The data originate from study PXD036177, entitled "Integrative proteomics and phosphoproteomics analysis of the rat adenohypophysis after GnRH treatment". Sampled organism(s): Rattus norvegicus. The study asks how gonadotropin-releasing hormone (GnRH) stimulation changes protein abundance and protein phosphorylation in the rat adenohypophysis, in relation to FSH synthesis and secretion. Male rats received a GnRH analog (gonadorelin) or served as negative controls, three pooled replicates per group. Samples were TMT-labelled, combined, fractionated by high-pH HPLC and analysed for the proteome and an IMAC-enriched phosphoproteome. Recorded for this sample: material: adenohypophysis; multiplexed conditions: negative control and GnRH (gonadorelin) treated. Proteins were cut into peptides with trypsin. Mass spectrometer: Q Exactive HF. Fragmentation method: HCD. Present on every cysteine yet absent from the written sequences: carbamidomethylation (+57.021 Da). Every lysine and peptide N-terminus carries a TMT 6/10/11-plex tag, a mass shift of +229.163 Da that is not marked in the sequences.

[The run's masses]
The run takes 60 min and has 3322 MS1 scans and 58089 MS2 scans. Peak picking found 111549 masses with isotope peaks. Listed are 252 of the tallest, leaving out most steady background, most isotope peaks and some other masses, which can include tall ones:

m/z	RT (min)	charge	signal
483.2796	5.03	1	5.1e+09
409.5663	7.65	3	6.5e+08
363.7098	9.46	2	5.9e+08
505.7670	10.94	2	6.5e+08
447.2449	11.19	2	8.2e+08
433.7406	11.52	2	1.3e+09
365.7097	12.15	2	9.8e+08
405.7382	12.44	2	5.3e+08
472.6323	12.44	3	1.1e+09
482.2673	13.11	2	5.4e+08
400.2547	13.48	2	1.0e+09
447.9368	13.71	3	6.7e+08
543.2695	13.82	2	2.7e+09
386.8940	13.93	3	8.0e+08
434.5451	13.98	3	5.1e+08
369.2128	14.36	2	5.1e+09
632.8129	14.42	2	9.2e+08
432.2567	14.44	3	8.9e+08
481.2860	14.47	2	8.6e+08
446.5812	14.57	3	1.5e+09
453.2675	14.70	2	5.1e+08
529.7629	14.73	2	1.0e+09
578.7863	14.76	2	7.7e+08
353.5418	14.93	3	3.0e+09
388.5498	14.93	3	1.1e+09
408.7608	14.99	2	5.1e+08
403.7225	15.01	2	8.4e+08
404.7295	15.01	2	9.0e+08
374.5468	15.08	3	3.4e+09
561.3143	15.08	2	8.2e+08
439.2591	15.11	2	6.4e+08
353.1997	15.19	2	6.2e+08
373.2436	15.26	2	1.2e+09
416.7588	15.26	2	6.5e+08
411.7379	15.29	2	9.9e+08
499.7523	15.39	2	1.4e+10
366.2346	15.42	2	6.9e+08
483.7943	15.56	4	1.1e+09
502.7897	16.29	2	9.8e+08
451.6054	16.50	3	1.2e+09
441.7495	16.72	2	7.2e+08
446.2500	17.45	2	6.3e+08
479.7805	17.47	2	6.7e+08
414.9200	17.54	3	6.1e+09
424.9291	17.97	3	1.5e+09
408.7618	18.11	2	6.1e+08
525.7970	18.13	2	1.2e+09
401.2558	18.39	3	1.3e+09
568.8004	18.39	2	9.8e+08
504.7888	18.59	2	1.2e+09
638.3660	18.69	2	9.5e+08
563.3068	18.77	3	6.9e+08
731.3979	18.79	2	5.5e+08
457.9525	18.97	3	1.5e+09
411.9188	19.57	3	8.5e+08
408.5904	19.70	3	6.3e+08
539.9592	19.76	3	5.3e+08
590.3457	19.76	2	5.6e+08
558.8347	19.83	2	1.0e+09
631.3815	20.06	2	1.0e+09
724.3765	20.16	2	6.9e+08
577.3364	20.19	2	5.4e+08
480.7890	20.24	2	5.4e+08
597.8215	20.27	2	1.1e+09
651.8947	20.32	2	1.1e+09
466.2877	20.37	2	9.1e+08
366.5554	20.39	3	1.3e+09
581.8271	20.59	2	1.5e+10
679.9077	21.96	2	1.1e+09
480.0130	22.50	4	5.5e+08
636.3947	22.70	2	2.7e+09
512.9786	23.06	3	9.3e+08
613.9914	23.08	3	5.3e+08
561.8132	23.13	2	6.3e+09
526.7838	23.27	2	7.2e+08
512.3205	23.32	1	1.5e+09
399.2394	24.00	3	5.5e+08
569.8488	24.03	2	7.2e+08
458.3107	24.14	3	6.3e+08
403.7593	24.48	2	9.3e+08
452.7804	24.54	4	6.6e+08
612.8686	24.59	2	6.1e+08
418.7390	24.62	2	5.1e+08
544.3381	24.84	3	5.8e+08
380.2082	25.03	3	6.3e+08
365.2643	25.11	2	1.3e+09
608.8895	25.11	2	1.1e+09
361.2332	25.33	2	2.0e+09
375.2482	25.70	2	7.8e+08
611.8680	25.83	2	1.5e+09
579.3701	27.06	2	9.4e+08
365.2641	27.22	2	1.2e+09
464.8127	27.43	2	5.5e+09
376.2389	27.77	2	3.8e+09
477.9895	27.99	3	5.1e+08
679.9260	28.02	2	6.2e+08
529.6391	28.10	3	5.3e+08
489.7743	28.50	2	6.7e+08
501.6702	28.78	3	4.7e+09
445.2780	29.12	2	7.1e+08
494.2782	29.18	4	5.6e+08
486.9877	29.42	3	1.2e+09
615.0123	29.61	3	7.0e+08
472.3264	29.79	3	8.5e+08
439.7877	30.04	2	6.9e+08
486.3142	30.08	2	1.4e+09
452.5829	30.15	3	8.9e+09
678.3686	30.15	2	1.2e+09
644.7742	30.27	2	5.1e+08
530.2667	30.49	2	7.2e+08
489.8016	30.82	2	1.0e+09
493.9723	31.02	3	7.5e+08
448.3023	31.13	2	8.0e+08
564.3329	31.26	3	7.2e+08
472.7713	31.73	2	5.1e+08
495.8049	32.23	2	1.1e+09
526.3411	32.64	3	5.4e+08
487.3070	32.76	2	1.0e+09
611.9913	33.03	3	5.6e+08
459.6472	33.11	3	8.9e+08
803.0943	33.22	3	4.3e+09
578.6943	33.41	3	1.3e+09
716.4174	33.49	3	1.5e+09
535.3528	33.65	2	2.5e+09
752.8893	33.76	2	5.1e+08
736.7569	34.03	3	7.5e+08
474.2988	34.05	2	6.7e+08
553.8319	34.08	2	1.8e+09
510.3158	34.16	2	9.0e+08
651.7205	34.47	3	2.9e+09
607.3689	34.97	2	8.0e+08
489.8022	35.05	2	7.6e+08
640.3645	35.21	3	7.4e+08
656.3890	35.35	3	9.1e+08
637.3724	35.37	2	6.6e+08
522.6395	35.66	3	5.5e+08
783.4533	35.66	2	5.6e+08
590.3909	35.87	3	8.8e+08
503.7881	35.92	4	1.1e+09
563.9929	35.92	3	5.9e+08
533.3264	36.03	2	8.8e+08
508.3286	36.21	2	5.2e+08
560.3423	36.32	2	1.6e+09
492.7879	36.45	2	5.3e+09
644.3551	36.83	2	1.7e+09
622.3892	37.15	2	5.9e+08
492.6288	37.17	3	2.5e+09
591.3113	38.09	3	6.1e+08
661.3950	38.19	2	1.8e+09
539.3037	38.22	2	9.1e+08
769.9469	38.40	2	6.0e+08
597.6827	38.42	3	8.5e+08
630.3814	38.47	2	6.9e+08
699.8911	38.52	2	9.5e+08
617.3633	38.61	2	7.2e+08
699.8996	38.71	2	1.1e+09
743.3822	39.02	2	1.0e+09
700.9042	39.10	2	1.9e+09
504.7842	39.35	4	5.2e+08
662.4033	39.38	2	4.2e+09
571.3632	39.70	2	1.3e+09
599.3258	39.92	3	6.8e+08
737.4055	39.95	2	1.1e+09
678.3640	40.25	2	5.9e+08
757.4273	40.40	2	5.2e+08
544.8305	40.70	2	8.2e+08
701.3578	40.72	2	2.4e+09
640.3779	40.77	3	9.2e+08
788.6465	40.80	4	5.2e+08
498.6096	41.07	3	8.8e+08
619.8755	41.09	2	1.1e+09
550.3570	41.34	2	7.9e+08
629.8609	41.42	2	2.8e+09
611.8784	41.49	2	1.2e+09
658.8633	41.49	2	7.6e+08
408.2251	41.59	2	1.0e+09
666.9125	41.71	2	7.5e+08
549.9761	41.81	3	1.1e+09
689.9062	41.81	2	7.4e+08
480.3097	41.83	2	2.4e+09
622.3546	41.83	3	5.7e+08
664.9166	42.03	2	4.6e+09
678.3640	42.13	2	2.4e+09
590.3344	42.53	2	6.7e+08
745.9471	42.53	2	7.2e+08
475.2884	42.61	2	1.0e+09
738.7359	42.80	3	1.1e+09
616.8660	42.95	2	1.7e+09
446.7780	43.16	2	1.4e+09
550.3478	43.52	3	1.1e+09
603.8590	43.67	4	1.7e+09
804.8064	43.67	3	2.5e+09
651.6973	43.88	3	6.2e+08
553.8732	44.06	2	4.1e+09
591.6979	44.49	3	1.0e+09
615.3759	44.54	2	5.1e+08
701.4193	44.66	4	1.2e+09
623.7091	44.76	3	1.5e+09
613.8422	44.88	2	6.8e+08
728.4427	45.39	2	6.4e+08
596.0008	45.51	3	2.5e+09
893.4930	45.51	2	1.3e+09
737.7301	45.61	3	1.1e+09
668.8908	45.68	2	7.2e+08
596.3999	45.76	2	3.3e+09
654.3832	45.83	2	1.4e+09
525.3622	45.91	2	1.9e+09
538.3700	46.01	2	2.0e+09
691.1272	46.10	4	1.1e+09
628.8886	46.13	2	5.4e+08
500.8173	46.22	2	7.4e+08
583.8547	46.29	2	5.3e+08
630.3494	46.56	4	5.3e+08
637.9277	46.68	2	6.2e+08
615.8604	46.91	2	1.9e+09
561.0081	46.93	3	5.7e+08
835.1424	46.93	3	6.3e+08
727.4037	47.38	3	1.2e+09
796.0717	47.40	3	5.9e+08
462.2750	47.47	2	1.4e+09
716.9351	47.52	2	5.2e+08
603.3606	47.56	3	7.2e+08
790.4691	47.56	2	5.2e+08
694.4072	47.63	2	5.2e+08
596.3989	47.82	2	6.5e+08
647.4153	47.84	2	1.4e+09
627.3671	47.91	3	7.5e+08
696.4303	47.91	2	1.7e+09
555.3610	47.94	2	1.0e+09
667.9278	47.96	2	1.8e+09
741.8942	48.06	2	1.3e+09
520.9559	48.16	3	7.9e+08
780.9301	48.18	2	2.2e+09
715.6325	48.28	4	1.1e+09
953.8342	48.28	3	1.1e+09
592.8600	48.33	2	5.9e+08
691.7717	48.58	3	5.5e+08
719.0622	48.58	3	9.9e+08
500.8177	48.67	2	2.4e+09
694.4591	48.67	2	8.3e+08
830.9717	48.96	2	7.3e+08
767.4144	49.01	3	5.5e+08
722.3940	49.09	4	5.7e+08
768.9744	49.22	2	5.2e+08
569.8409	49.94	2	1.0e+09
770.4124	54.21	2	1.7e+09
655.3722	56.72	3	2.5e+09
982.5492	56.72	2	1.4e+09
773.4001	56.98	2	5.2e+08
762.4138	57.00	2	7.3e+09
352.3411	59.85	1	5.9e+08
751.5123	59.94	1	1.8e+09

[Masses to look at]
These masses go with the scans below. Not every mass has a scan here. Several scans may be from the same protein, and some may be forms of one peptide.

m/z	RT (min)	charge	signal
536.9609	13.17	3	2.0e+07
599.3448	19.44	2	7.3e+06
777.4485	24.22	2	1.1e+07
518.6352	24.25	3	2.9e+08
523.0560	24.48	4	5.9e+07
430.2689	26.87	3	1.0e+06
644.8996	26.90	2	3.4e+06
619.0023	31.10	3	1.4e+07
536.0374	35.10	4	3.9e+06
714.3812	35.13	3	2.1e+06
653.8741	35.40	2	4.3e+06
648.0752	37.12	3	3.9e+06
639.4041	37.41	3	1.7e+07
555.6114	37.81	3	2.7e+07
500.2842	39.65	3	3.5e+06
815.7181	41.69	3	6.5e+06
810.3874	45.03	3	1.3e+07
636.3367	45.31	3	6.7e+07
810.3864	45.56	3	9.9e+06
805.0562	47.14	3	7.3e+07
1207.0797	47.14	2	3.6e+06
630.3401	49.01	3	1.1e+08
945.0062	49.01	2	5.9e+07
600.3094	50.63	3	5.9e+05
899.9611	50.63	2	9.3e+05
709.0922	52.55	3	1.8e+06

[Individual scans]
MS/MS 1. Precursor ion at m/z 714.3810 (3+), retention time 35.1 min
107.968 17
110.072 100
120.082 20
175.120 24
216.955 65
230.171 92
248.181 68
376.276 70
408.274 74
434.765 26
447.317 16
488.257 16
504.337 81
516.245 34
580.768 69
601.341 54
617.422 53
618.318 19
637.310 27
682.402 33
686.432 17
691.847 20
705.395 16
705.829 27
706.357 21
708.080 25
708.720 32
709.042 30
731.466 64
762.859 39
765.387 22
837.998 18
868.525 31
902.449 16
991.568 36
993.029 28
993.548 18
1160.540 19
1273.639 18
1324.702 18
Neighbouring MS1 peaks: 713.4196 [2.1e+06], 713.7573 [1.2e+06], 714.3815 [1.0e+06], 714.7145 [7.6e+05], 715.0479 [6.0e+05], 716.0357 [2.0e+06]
Shortlist:
1. AGMEFHEELHNLGAK - 0.99
From: Inactive phospholipase C-like protein 1 (Plcl1, Q62688)
Explained peaks:
imm. H	110.072
imm. F	120.082
whole tag	230.171
y1+	376.276
y6++	434.765
y2+	447.317
y3+	504.337
b7++	516.245
b8++	580.768
y4+	617.422
b4+	618.318
b9++	637.310
b10++	705.829
y5+	731.466
b11++	762.859
b5+	765.387
y6+	868.525
b6+	902.449
b8+	1160.540

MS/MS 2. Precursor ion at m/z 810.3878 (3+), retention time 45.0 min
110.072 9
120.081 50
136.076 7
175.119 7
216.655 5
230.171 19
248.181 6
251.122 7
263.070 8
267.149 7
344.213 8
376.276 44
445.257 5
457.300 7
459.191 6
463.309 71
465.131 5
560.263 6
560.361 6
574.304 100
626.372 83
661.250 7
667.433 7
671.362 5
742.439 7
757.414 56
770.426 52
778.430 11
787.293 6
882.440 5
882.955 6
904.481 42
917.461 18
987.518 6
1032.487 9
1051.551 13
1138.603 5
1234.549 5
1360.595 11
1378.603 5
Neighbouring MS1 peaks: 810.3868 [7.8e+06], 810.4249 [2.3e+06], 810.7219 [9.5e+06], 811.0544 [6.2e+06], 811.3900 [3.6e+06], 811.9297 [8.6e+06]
Shortlist:
1. NTEPVM[Oxidation]DSDGSFFMYSK - 0.99
From: Ig gamma-2B chain C region (Igh-1a, P20761)
Explained peaks:
imm. F	120.081
imm. Y	136.076
whole tag	230.171
int. M[Oxidation]D	263.070
b1+	344.213
y1+	376.276
b2+	445.257
int. PVM[Oxidation]D	459.191
y2+	463.309
int. M[Oxidation]DSD	465.131
b3+	574.304
y3+	626.372
int. PVM[Oxidation]DSD	661.250
b4+	671.362
y4+	757.414
b5+	770.426
y5+	904.481
b6+	917.461
b7+	1032.487
y6+	1051.551
b9+	1234.549
b11-H2O+	1360.595
b11+	1378.603

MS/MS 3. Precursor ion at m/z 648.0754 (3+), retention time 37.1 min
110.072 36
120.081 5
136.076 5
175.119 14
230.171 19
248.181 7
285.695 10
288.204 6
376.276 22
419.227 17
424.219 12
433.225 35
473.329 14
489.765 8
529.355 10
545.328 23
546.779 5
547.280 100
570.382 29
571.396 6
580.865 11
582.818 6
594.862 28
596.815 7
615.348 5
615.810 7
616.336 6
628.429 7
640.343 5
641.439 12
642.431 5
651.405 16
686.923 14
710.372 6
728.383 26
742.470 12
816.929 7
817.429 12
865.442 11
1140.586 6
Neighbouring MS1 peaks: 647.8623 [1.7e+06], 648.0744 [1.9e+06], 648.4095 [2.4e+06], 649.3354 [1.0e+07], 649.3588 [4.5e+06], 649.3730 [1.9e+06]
Shortlist:
1. KPFSGNVIAPPK - 0.99
From: Cytoplasmic polyadenylation element binding protein 2 (Cpeb2, A0ABK0LST5)
Explained peaks:
imm. F	120.081
whole tag	230.171
y3++	285.695
y1+	376.276
y2+	473.329
b6++	545.328
y3+	570.382
b7++	594.862
b8++	651.405
b9++	686.923
Apparently also in the isolation window: ISVVNVNPTNIRPHSDTPEIR [z=4] - y1+ 175.119, y2+ 288.204, b3+ 529.355, y5+ 615.348, b4+ 628.429, b5+ 742.470

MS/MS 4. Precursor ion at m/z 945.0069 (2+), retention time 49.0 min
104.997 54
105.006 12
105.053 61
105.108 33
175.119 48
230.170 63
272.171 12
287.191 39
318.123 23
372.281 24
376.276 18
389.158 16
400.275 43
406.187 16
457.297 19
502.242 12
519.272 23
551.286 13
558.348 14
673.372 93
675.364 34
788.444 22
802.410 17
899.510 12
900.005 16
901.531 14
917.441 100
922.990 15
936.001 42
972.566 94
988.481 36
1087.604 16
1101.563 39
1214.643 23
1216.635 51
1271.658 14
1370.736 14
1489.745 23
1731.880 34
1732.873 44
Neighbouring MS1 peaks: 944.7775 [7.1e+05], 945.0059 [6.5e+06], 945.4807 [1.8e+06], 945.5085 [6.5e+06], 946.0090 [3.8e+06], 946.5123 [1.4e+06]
Shortlist:
1. GLGTDEDAIIGVLACR - 0.99
From: Annexin A4 (Anxa4, P55260)
Explained peaks:
y1+	175.119
whole tag	230.170
b1+	287.191
y2-NH3+	318.123
a2+	372.281
y3-NH3+	389.158
b2+	400.275
y3+	406.187
b3+	457.297
y4-NH3+	502.242
y4+	519.272
b4+	558.348
b5+	673.372
y6+	675.364
y7+	788.444
b6+	802.410
y8+	901.531
b7+	917.441
precursor-H2O++	936.001
y9+	972.566
b8+	988.481
y10+	1087.604
b9+	1101.563
b10+	1214.643
y11+	1216.635
b11+	1271.658
b12+	1370.736
y14+	1489.745

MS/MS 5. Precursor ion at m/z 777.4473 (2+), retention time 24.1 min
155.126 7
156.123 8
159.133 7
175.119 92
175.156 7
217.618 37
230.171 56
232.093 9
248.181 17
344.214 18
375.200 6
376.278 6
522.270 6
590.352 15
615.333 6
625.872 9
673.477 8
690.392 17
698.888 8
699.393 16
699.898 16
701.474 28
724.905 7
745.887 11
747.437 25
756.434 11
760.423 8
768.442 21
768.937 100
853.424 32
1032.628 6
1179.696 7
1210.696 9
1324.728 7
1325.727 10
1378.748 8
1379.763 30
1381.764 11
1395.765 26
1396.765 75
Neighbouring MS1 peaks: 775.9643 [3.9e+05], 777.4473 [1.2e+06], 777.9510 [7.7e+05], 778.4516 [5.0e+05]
Shortlist:
1. NKPAYFAER - 0.99
From: Annexin A4 (Anxa4, P55260)
Explained peaks:
y1+	175.119
whole tag	230.171
b1+	344.214
y3+	375.200
y4+	522.270
b6++	590.352
b7++	625.872
a2+	673.477
b8++	690.392
b2+	701.474
precursor-H2O++	768.442
precursor-NH3++	768.937
y7+	853.424
b5+	1032.628
b6+	1179.696

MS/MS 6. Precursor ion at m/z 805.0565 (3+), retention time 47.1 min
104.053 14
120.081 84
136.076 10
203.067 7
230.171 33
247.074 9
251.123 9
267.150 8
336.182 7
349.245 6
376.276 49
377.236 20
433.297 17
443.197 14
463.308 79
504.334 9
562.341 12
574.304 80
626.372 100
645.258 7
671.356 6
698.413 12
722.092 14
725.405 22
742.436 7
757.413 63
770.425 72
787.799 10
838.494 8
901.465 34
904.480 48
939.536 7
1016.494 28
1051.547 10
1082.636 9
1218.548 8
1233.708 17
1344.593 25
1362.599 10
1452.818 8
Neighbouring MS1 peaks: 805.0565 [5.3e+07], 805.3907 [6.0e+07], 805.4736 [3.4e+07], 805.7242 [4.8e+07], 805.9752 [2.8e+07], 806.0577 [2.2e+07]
Compared with scan 2, the neutral mass is about 15.99 Da lighter. The peaks in common include that scan's b4+, b5+, y1+, y2+, y3+, y4+, y5+ and y6+. Moved by the same mass: scan 2's b6+ to 901.465, b7+ to 1016.494, b9+ to 1218.548, b11+ to 1362.599.
Shortlist:
1. NTEPVMDSDGSFFMYSK - 0.99
From: Ig gamma-2B chain C region (Igh-1a, P20761)
Explained peaks:
imm. M	104.053
imm. F	120.081
imm. Y	136.076
int. DS	203.067
whole tag	230.171
int. MD	247.074
y1+	376.276
int. PVMD	443.197
y2+	463.308
b3+	574.304
y3+	626.372
int. PVMDSD	645.258
b4+	671.356
a5+	742.436
y4+	757.413
b5+	770.425
b6+	901.465
y5+	904.480
b7+	1016.494
y6+	1051.547
b9+	1218.548
b11-H2O+	1344.593
b11+	1362.599
Apparently also in the isolation window: TKPVTGNLRPEEALQALTIYEGK [z=4] - y2+ 433.297, y3+ 562.341, y4+ 725.405, y5+ 838.494, y6+ 939.536

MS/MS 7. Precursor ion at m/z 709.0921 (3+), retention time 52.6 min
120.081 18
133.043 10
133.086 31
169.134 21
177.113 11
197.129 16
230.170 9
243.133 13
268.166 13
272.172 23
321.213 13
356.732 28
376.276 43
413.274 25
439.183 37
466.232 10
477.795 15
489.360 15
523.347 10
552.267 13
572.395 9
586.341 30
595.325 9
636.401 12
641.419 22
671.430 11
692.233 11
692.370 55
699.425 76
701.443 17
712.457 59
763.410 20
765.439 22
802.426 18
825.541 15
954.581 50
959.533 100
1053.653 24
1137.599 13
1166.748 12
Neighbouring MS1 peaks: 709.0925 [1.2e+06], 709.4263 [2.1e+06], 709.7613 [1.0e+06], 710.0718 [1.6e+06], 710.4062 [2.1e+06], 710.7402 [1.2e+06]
Shortlist:
1. AVLQALEVLPVAPPPEPR - 0.99
From: ATPase family AAA domain-containing protein 2 (Atad2, A0A8I5ZNS1)
Explained peaks:
int. PV-CO	169.134
int. PV	197.129
whole tag	230.170
int. LE	243.133
int. PVA	268.166
y2+	272.172
y11++	586.341
y5+	595.325
b4+	641.419
y6+	692.370
b5+	712.457
y7+	763.410
b6+	825.541
b7+	954.581
y9+	959.533
b8+	1053.653
b9+	1166.748

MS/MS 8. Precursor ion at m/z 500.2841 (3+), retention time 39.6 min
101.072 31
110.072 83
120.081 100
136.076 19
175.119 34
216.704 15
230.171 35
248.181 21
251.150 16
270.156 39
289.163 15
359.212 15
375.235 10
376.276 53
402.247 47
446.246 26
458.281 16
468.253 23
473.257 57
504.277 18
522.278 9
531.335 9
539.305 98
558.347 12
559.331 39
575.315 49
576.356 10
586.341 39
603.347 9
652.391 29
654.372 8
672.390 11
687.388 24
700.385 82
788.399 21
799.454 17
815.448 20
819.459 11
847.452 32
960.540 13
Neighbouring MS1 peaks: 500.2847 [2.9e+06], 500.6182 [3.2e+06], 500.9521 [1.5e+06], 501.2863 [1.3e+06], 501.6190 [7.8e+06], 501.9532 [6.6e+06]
Shortlist:
1. ENLNFLHLNR - 0.99
From: ATPase family AAA domain-containing protein 2 (Atad2, A0A8I5ZNS1)
Explained peaks:
imm. H	110.072
imm. F	120.081
y1+	175.119
whole tag	230.171
int. LH	251.150
y4++	270.156
y2+	289.163
b1+	359.212
y3+	402.247
b2+	473.257
y4-NH3+	522.278
y4+	539.305
a3+	558.347
b3+	586.341
y5+	652.391
a4+	672.390
b4+	700.385
y6+	799.454
a5+	819.459
b5+	847.452
b6+	960.540

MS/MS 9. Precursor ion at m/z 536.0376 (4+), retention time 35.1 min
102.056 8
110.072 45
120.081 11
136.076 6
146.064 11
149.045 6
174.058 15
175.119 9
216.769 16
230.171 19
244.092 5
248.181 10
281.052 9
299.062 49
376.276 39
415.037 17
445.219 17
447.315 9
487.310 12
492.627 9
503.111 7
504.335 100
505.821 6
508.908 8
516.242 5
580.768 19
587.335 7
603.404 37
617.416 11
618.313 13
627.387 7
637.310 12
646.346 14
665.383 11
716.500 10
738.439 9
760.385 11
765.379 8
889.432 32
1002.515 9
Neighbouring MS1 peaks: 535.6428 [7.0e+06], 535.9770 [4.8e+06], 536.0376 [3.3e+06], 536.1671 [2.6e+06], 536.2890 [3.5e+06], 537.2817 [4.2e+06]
The same neutral mass as scan 1, in a different charge state and at about the same time. The peaks in common include scan 1's b5+, b7++, b8++, b9++, y1+, y2+, y3+ and y4+.
Shortlist:
1. AGMEFHEELHNLGAK - 0.99
From: Inactive phospholipase C-like protein 1 (Plcl1, Q62688)
Explained peaks:
imm. E	102.056
imm. H	110.072
imm. F	120.081
whole tag	230.171
y1+	376.276
y2+	447.315
y3-NH3+	487.310
y3+	504.335
b11+++	508.908
b7++	516.242
b8++	580.768
y4+	617.416
b4+	618.313
b9++	637.310
b5+	765.379

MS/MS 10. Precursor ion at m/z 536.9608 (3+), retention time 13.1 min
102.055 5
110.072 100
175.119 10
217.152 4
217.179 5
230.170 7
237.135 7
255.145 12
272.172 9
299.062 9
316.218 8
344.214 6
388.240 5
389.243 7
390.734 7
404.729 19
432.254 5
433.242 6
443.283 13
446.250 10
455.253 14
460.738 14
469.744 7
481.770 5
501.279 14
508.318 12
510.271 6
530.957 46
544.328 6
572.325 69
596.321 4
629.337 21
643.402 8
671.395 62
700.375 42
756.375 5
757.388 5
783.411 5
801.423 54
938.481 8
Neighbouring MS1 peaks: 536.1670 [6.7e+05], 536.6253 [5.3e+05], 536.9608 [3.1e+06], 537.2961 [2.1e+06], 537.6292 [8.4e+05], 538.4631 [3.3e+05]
Shortlist:
1. NVEVHTAQTQPR - 0.99
From: Ig gamma-2B chain C region (Igh-1a, P20761)
Explained peaks:
imm. E	102.055
imm. H	110.072
y1+	175.119
whole tag	230.170
int. VH	237.135
y2-NH3+	255.145
y2+	272.172
a1+	316.218
b1+	344.214
b5++	404.729
b2+	443.283
b6-H2O++	446.250
b6++	455.253
y8-H2O++	460.738
y8++	469.744
b7-H2O++	481.770
y4+	501.279
y9-H2O++	510.271
precursor-H2O+++	530.957
a3+	544.328
b3+	572.325
b9-H2O++	596.321
y5+	629.337
a4+	643.402
b4+	671.395
y6+	700.375
y7-H2O+	783.411
y7+	801.423
y8+	938.481

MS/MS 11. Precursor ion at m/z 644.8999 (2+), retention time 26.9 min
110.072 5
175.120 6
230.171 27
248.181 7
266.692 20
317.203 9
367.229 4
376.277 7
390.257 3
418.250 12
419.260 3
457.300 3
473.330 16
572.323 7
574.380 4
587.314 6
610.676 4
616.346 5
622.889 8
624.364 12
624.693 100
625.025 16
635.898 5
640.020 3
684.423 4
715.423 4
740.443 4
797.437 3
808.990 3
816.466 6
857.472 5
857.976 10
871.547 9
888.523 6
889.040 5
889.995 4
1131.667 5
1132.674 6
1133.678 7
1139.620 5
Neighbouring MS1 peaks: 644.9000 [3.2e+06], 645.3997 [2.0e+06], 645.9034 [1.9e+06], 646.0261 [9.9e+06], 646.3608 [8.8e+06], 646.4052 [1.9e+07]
Shortlist:
1. STPSLTPK - 0.99
From: Cytoplasmic polyadenylation element binding protein 2 (Cpeb2, A0ABK0LST5)
Explained peaks:
whole tag	230.171
b1+	317.203
y1+	376.277
a2+	390.257
b2+	418.250
y2+	473.330
y3+	574.380
precursor-H2O++	635.898
b5+	715.423
b6+	816.466
y6+	871.547

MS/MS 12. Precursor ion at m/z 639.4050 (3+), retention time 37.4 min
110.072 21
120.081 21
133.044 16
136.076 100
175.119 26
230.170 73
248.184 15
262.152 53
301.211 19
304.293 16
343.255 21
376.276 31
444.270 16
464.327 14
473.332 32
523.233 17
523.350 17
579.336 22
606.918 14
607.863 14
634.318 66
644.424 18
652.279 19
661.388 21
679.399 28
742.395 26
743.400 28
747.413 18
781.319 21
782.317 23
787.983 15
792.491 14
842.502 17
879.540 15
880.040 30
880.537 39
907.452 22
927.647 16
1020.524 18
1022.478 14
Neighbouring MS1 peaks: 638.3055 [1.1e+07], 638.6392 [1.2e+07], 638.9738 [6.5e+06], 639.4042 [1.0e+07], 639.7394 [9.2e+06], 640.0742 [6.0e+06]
Shortlist:
1. IISGQNFPKPK - 0.90
From: Inactive phospholipase C-like protein 1 (Plcl1, Q62688)
Explained peaks:
imm. F	120.081
whole tag	230.170
b1+	343.255
y1+	376.276
y4++	464.327
y2+	473.332
b6+	842.502
y4+	927.647
Apparently also in the isolation window: VYSYYNLEESCTR [z=3] - y1+ 175.119, y4+ 523.233, b3+ 579.336, y5+ 652.279, y6+ 781.319

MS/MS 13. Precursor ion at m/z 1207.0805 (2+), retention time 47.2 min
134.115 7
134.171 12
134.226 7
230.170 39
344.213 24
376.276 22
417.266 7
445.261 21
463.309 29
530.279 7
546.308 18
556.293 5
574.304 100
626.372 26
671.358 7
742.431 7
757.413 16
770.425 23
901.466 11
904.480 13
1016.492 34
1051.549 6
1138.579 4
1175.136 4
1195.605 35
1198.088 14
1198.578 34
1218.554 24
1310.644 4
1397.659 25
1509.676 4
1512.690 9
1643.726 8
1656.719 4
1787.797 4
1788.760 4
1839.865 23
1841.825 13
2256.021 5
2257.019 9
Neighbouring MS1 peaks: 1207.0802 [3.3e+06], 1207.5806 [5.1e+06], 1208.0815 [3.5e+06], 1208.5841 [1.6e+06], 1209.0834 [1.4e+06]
The same neutral mass as scan 6, at another charge and at about the same time. Recurring here: that scan's b7+, b9+, y1+, y2+, y3+, y4+, y5+ and y6+.
Shortlist:
1. NTEPVMDSDGSFFMYSK - 0.99
From: Ig gamma-2B chain C region (Igh-1a, P20761)
Explained peaks:
whole tag	230.170
b1+	344.213
y1+	376.276
a2+	417.266
b2+	445.261
y2+	463.309
a3+	546.308
b3-H2O+	556.293
b3+	574.304
y3+	626.372
b4+	671.358
a5+	742.431
y4+	757.413
b5+	770.425
b6+	901.466
y5+	904.480
b7+	1016.492
y6+	1051.549
y7+	1138.579
y8+	1195.605
b9+	1218.554
y10+	1397.659
b12+	1509.676
y11+	1512.690
y12+	1643.726
b14+	1787.797
y14+	1839.865

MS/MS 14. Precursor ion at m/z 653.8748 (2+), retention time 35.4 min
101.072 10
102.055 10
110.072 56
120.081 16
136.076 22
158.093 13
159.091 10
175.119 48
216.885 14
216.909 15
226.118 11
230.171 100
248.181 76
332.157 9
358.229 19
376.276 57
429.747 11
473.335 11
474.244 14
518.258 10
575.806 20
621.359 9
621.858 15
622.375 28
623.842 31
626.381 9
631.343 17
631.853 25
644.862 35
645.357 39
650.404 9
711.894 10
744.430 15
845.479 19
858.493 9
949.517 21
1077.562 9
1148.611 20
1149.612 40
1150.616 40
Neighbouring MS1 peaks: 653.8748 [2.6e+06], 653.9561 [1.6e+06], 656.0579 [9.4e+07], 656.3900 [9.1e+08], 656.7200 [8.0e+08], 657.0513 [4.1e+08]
Shortlist:
1. QCLLTLSSR - 0.99
From: Inactive phospholipase C-like protein 1 (Plcl1, Q62688)
Explained peaks:
imm. Q	101.072
y1-NH3+	158.093
y1+	175.119
whole tag	230.171
y3-NH3+	332.157
b1+	358.229
b2+	518.258
b3+	631.343
precursor-H2O++	644.862
precursor-NH3++	645.357
b4+	744.430
b5+	845.479
y8+	949.517

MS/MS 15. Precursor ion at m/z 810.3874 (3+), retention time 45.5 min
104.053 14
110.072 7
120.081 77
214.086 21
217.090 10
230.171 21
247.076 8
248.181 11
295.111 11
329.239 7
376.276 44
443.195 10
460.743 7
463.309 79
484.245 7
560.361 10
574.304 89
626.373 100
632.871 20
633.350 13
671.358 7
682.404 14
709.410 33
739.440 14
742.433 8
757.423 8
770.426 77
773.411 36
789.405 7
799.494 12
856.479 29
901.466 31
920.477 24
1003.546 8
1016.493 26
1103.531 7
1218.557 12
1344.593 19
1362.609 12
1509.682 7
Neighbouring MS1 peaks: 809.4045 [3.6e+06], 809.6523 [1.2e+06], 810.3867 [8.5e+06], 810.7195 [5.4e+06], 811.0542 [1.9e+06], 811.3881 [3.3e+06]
Same precursor as scan 2. A modification may sit on another residue here, which would move the fragments between the two sites. Recurring here: scan 2's b3+, b4+, b5+, y1+, y2+ and y3+.
Shortlist:
1. NTEPVMDSDGSFFM[Oxidation]YSK - 0.99
From: Ig gamma-2B chain C region (Igh-1a, P20761)
Explained peaks:
imm. M	104.053
imm. F	120.081
whole tag	230.171
int. MD	247.076
int. FM[Oxidation]	295.111
y1+	376.276
int. PVMD	443.195
y5++	460.743
y2+	463.309
b3+	574.304
y3+	626.373
b4+	671.358
y4-CH4SO+	709.410
a5+	742.433
b5+	770.426
y4+	773.411
y5-CH4SO+	856.479
b6+	901.466
y5+	920.477
y6-CH4SO+	1003.546
b7+	1016.493
b8+	1103.531
b9+	1218.557
b11-H2O+	1344.593
b11+	1362.609
b12+	1509.682

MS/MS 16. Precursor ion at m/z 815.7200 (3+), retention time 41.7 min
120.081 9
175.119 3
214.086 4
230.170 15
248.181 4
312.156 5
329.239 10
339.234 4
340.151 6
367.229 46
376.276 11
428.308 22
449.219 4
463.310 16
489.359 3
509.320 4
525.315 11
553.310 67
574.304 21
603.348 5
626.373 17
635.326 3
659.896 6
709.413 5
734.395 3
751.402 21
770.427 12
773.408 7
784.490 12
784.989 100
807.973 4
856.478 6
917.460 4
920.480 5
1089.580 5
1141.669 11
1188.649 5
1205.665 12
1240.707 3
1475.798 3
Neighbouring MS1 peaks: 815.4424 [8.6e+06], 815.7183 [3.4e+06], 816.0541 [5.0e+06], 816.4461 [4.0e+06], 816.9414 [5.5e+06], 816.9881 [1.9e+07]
Relative to scan 2, this peptide measures about 16.00 Da heavier. Recurring here: that scan's b3+, b5+, b6+, y1+, y2+ and y3+. Moved by the same mass: scan 2's y4+ to 773.408, y5+ to 920.480.
Shortlist:
1. NTEPVM[Oxidation]DSDGSFFM[Oxidation]YSK - 0.99
From: Ig gamma-2B chain C region (Igh-1a, P20761)
Explained peaks:
imm. F	120.081
whole tag	230.170
y1+	376.276
y2+	463.310
b3+	574.304
y3+	626.373
y4-CH4SO+	709.413
b5+	770.427
y4+	773.408
y5-CH4SO+	856.478
b6+	917.460
y5+	920.480

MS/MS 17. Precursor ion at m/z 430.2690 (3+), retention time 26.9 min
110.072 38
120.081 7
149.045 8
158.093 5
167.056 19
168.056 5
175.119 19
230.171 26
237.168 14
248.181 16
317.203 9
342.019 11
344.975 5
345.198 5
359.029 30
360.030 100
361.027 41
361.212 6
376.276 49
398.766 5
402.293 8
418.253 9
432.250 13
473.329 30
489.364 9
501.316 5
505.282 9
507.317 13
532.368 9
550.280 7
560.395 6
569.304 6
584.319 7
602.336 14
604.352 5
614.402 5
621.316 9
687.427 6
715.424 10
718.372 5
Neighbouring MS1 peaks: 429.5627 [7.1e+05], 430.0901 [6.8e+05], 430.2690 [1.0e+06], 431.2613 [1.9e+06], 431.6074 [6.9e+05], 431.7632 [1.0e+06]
Same neutral mass as scan 11, at another charge and at about the same time. Recurring here: scan 11's b1+, b2+, b5+, y1+ and y2+.
Shortlist:
1. STPSLTPK - 0.95
2. SPSTTLPK - 0.05
The evidence is split between these peptides.
From: Cytoplasmic polyadenylation element binding protein 2 (Cpeb2, A0ABK0LST5)
Explained peaks (first sequence):
whole tag	230.171
y2++	237.168
b1+	317.203
y1+	376.276
b2+	418.253
y2+	473.329
b4+	602.336
a5+	687.427
b5+	715.424

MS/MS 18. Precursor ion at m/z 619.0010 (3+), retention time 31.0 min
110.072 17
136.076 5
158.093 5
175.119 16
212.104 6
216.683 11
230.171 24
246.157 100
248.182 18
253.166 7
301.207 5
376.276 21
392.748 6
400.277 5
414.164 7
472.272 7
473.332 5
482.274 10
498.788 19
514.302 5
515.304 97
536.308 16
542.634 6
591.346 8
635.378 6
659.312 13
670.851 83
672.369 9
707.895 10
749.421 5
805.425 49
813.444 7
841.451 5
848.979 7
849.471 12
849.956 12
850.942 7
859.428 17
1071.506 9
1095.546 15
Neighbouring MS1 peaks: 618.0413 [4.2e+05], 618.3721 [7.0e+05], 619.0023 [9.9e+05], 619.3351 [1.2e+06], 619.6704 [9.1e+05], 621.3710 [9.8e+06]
Shortlist:
1. AVDIRPDSLPGGSDAR - 0.99
From: Similar to human chromosome 1 open reading frame 122 (C5h1orf122, A0ABK0LUK5)
Explained peaks:
y1-NH3+	158.093
y1+	175.119
int. PGG	212.104
whole tag	230.171
y2+	246.157
b1+	301.207
b5++	392.748
b2+	400.277
int. PGGSD	414.164
int. DIRP	482.274
b7++	498.788
b3+	515.304
y7+	659.312
y13++	670.851
b14++	805.425
y9+	859.428
y11+	1071.506

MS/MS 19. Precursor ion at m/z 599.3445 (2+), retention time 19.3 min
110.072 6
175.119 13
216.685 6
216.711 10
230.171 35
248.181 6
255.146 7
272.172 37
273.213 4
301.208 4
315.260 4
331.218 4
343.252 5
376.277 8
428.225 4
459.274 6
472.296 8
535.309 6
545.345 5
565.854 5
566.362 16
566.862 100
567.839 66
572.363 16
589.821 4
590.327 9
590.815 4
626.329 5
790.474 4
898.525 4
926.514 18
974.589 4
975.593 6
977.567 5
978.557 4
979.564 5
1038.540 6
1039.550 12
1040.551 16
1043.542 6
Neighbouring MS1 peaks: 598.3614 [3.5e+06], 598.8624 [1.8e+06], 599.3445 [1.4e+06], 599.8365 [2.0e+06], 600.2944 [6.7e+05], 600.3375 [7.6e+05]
Shortlist:
1. TQLPAGEPR - 0.99
From: Similar to human chromosome 1 open reading frame 122 (C5h1orf122, A0ABK0LUK5)
Explained peaks:
y1+	175.119
whole tag	230.171
y2-NH3+	255.146
y2+	272.172
b1+	331.218
b2+	459.274
b3+	572.363
y6+	626.329
a7+	898.525
b7+	926.514

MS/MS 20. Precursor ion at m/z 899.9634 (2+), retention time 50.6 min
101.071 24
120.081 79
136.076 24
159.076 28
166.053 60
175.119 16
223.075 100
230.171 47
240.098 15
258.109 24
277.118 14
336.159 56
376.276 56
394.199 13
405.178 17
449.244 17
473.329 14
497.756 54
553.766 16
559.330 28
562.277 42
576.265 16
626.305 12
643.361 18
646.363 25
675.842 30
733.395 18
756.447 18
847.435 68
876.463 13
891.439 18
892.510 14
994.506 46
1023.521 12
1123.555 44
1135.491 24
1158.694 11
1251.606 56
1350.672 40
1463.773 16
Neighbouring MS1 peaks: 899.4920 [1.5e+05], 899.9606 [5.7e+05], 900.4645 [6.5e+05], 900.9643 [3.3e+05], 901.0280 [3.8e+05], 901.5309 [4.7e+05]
Shortlist:
1. SELSSNFEQVILGM[Oxidation] - 0.99
From: Annexin A4 (Anxa4, P55260)
Explained peaks:
imm. Q	101.071
imm. F	120.081
y2-CH4SO+	159.076
y1+	166.053
y2+	223.075
whole tag	230.171
int. EQ-H2O	240.098
int. EQ	258.109
int. FE	277.118
y3+	336.159
int. FEQ	405.178
y4+	449.244
b3+	559.330
b4+	646.363
b5+	733.395
b6+	847.435
precursor-NH3++	891.439
b7+	994.506
b8+	1123.555
b9+	1251.606
b10+	1350.672

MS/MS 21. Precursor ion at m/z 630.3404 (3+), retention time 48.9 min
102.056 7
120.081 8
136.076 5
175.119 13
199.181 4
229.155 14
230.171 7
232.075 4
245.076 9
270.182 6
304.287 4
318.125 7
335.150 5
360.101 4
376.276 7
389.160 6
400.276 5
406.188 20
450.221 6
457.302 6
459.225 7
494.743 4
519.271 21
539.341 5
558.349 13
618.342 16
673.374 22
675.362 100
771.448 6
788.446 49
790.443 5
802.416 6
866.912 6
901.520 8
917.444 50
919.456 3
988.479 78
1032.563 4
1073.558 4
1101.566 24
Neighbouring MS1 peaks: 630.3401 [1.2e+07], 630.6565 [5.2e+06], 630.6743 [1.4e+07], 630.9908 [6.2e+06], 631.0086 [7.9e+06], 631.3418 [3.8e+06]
The same neutral mass as scan 4, at another charge and at about the same time. Shared peaks include that scan's b7+, b8+, b9+, y1+, y3+, y4+, y6+ and y7+.
Shortlist:
1. GLGTDEDAIIGVLACR - 0.99
From: Annexin A4 (Anxa4, P55260)
Explained peaks:
imm. E	102.056
y1+	175.119
whole tag	230.171
int. AC	232.075
int. DE	245.076
int. IGV	270.182
y2-NH3+	318.125
y2+	335.150
y3-NH3+	389.160
b2+	400.276
y3+	406.188
b3+	457.302
y4+	519.271
b4+	558.349
y5+	618.342
b5+	673.374
y6+	675.362
y7+	788.446
b6+	802.416
b7+	917.444
b8+	988.479
b9+	1101.566

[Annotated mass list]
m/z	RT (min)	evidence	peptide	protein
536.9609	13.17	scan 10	NVEVHTAQTQPR	Igh-1a
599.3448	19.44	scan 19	TQLPAGEPR	C5h1orf122
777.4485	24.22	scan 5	NKPAYFAER	Anxa4
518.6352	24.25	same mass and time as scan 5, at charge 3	NKPAYFAER	Anxa4
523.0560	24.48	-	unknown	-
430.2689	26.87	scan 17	STPSLTPK	Cpeb2
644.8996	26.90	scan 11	STPSLTPK	Cpeb2
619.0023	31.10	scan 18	AVDIRPDSLPGGSDAR	C5h1orf122
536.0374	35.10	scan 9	AGMEFHEELHNLGAK	Plcl1
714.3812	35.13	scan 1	AGMEFHEELHNLGAK	Plcl1
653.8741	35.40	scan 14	QCLLTLSSR	Plcl1
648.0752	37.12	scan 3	KPFSGNVIAPPK	Cpeb2
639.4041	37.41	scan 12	IISGQNFPKPK	Plcl1
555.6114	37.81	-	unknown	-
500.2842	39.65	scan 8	ENLNFLHLNR	Atad2
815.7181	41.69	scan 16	NTEPVM[Oxidation]DSDGSFFM[Oxidation]YSK	Igh-1a
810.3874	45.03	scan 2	NTEPVM[Oxidation]DSDGSFFMYSK	Igh-1a
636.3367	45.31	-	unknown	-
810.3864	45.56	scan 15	NTEPVMDSDGSFFM[Oxidation]YSK	Igh-1a
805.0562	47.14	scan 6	NTEPVMDSDGSFFMYSK	Igh-1a
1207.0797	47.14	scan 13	NTEPVMDSDGSFFMYSK	Igh-1a
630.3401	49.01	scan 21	GLGTDEDAIIGVLACR	Anxa4
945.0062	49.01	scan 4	GLGTDEDAIIGVLACR	Anxa4
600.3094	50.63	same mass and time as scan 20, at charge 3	SELSSNFEQVILGM[Oxidation]	Anxa4
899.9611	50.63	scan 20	SELSSNFEQVILGM[Oxidation]	Anxa4
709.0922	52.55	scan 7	AVLQALEVLPVAPPPEPR	Atad2

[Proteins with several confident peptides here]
- Scans 1, 9, 12 and 14: 3 peptides of Inactive phospholipase C-like protein 1 (Plcl1, Q62688). These scans cover residues 728-738, 926-934 and 999-1013 of its 1096 residues.
- Scans 2, 6, 10, 13, 15 and 16: 2 peptides of Ig gamma-2B chain C region (Igh-1a, P20761). These scans cover residues 167-178 and 279-295 of its 333 residues.
- Scans 3, 11 and 17: 2 peptides of Cytoplasmic polyadenylation element binding protein 2 (Cpeb2, A0ABK0LST5). These scans cover residues 593-604 and 608-615 of its 1036 residues.
- Scans 4, 5, 20 and 21: 3 peptides of Annexin A4 (Anxa4, P55260). These scans cover residues 29-44, 70-83 and 245-253 of its 319 residues.
- Scans 7 and 8: 2 peptides of ATPase family AAA domain-containing protein 2 (Atad2, A0A8I5ZNS1). These scans cover residues 758-767 and 936-953 of its 1373 residues.
- Scans 18 and 19: 2 peptides of Similar to human chromosome 1 open reading frame 122 (C5h1orf122, A0ABK0LUK5). These scans cover residues 15-39 of its 201 residues.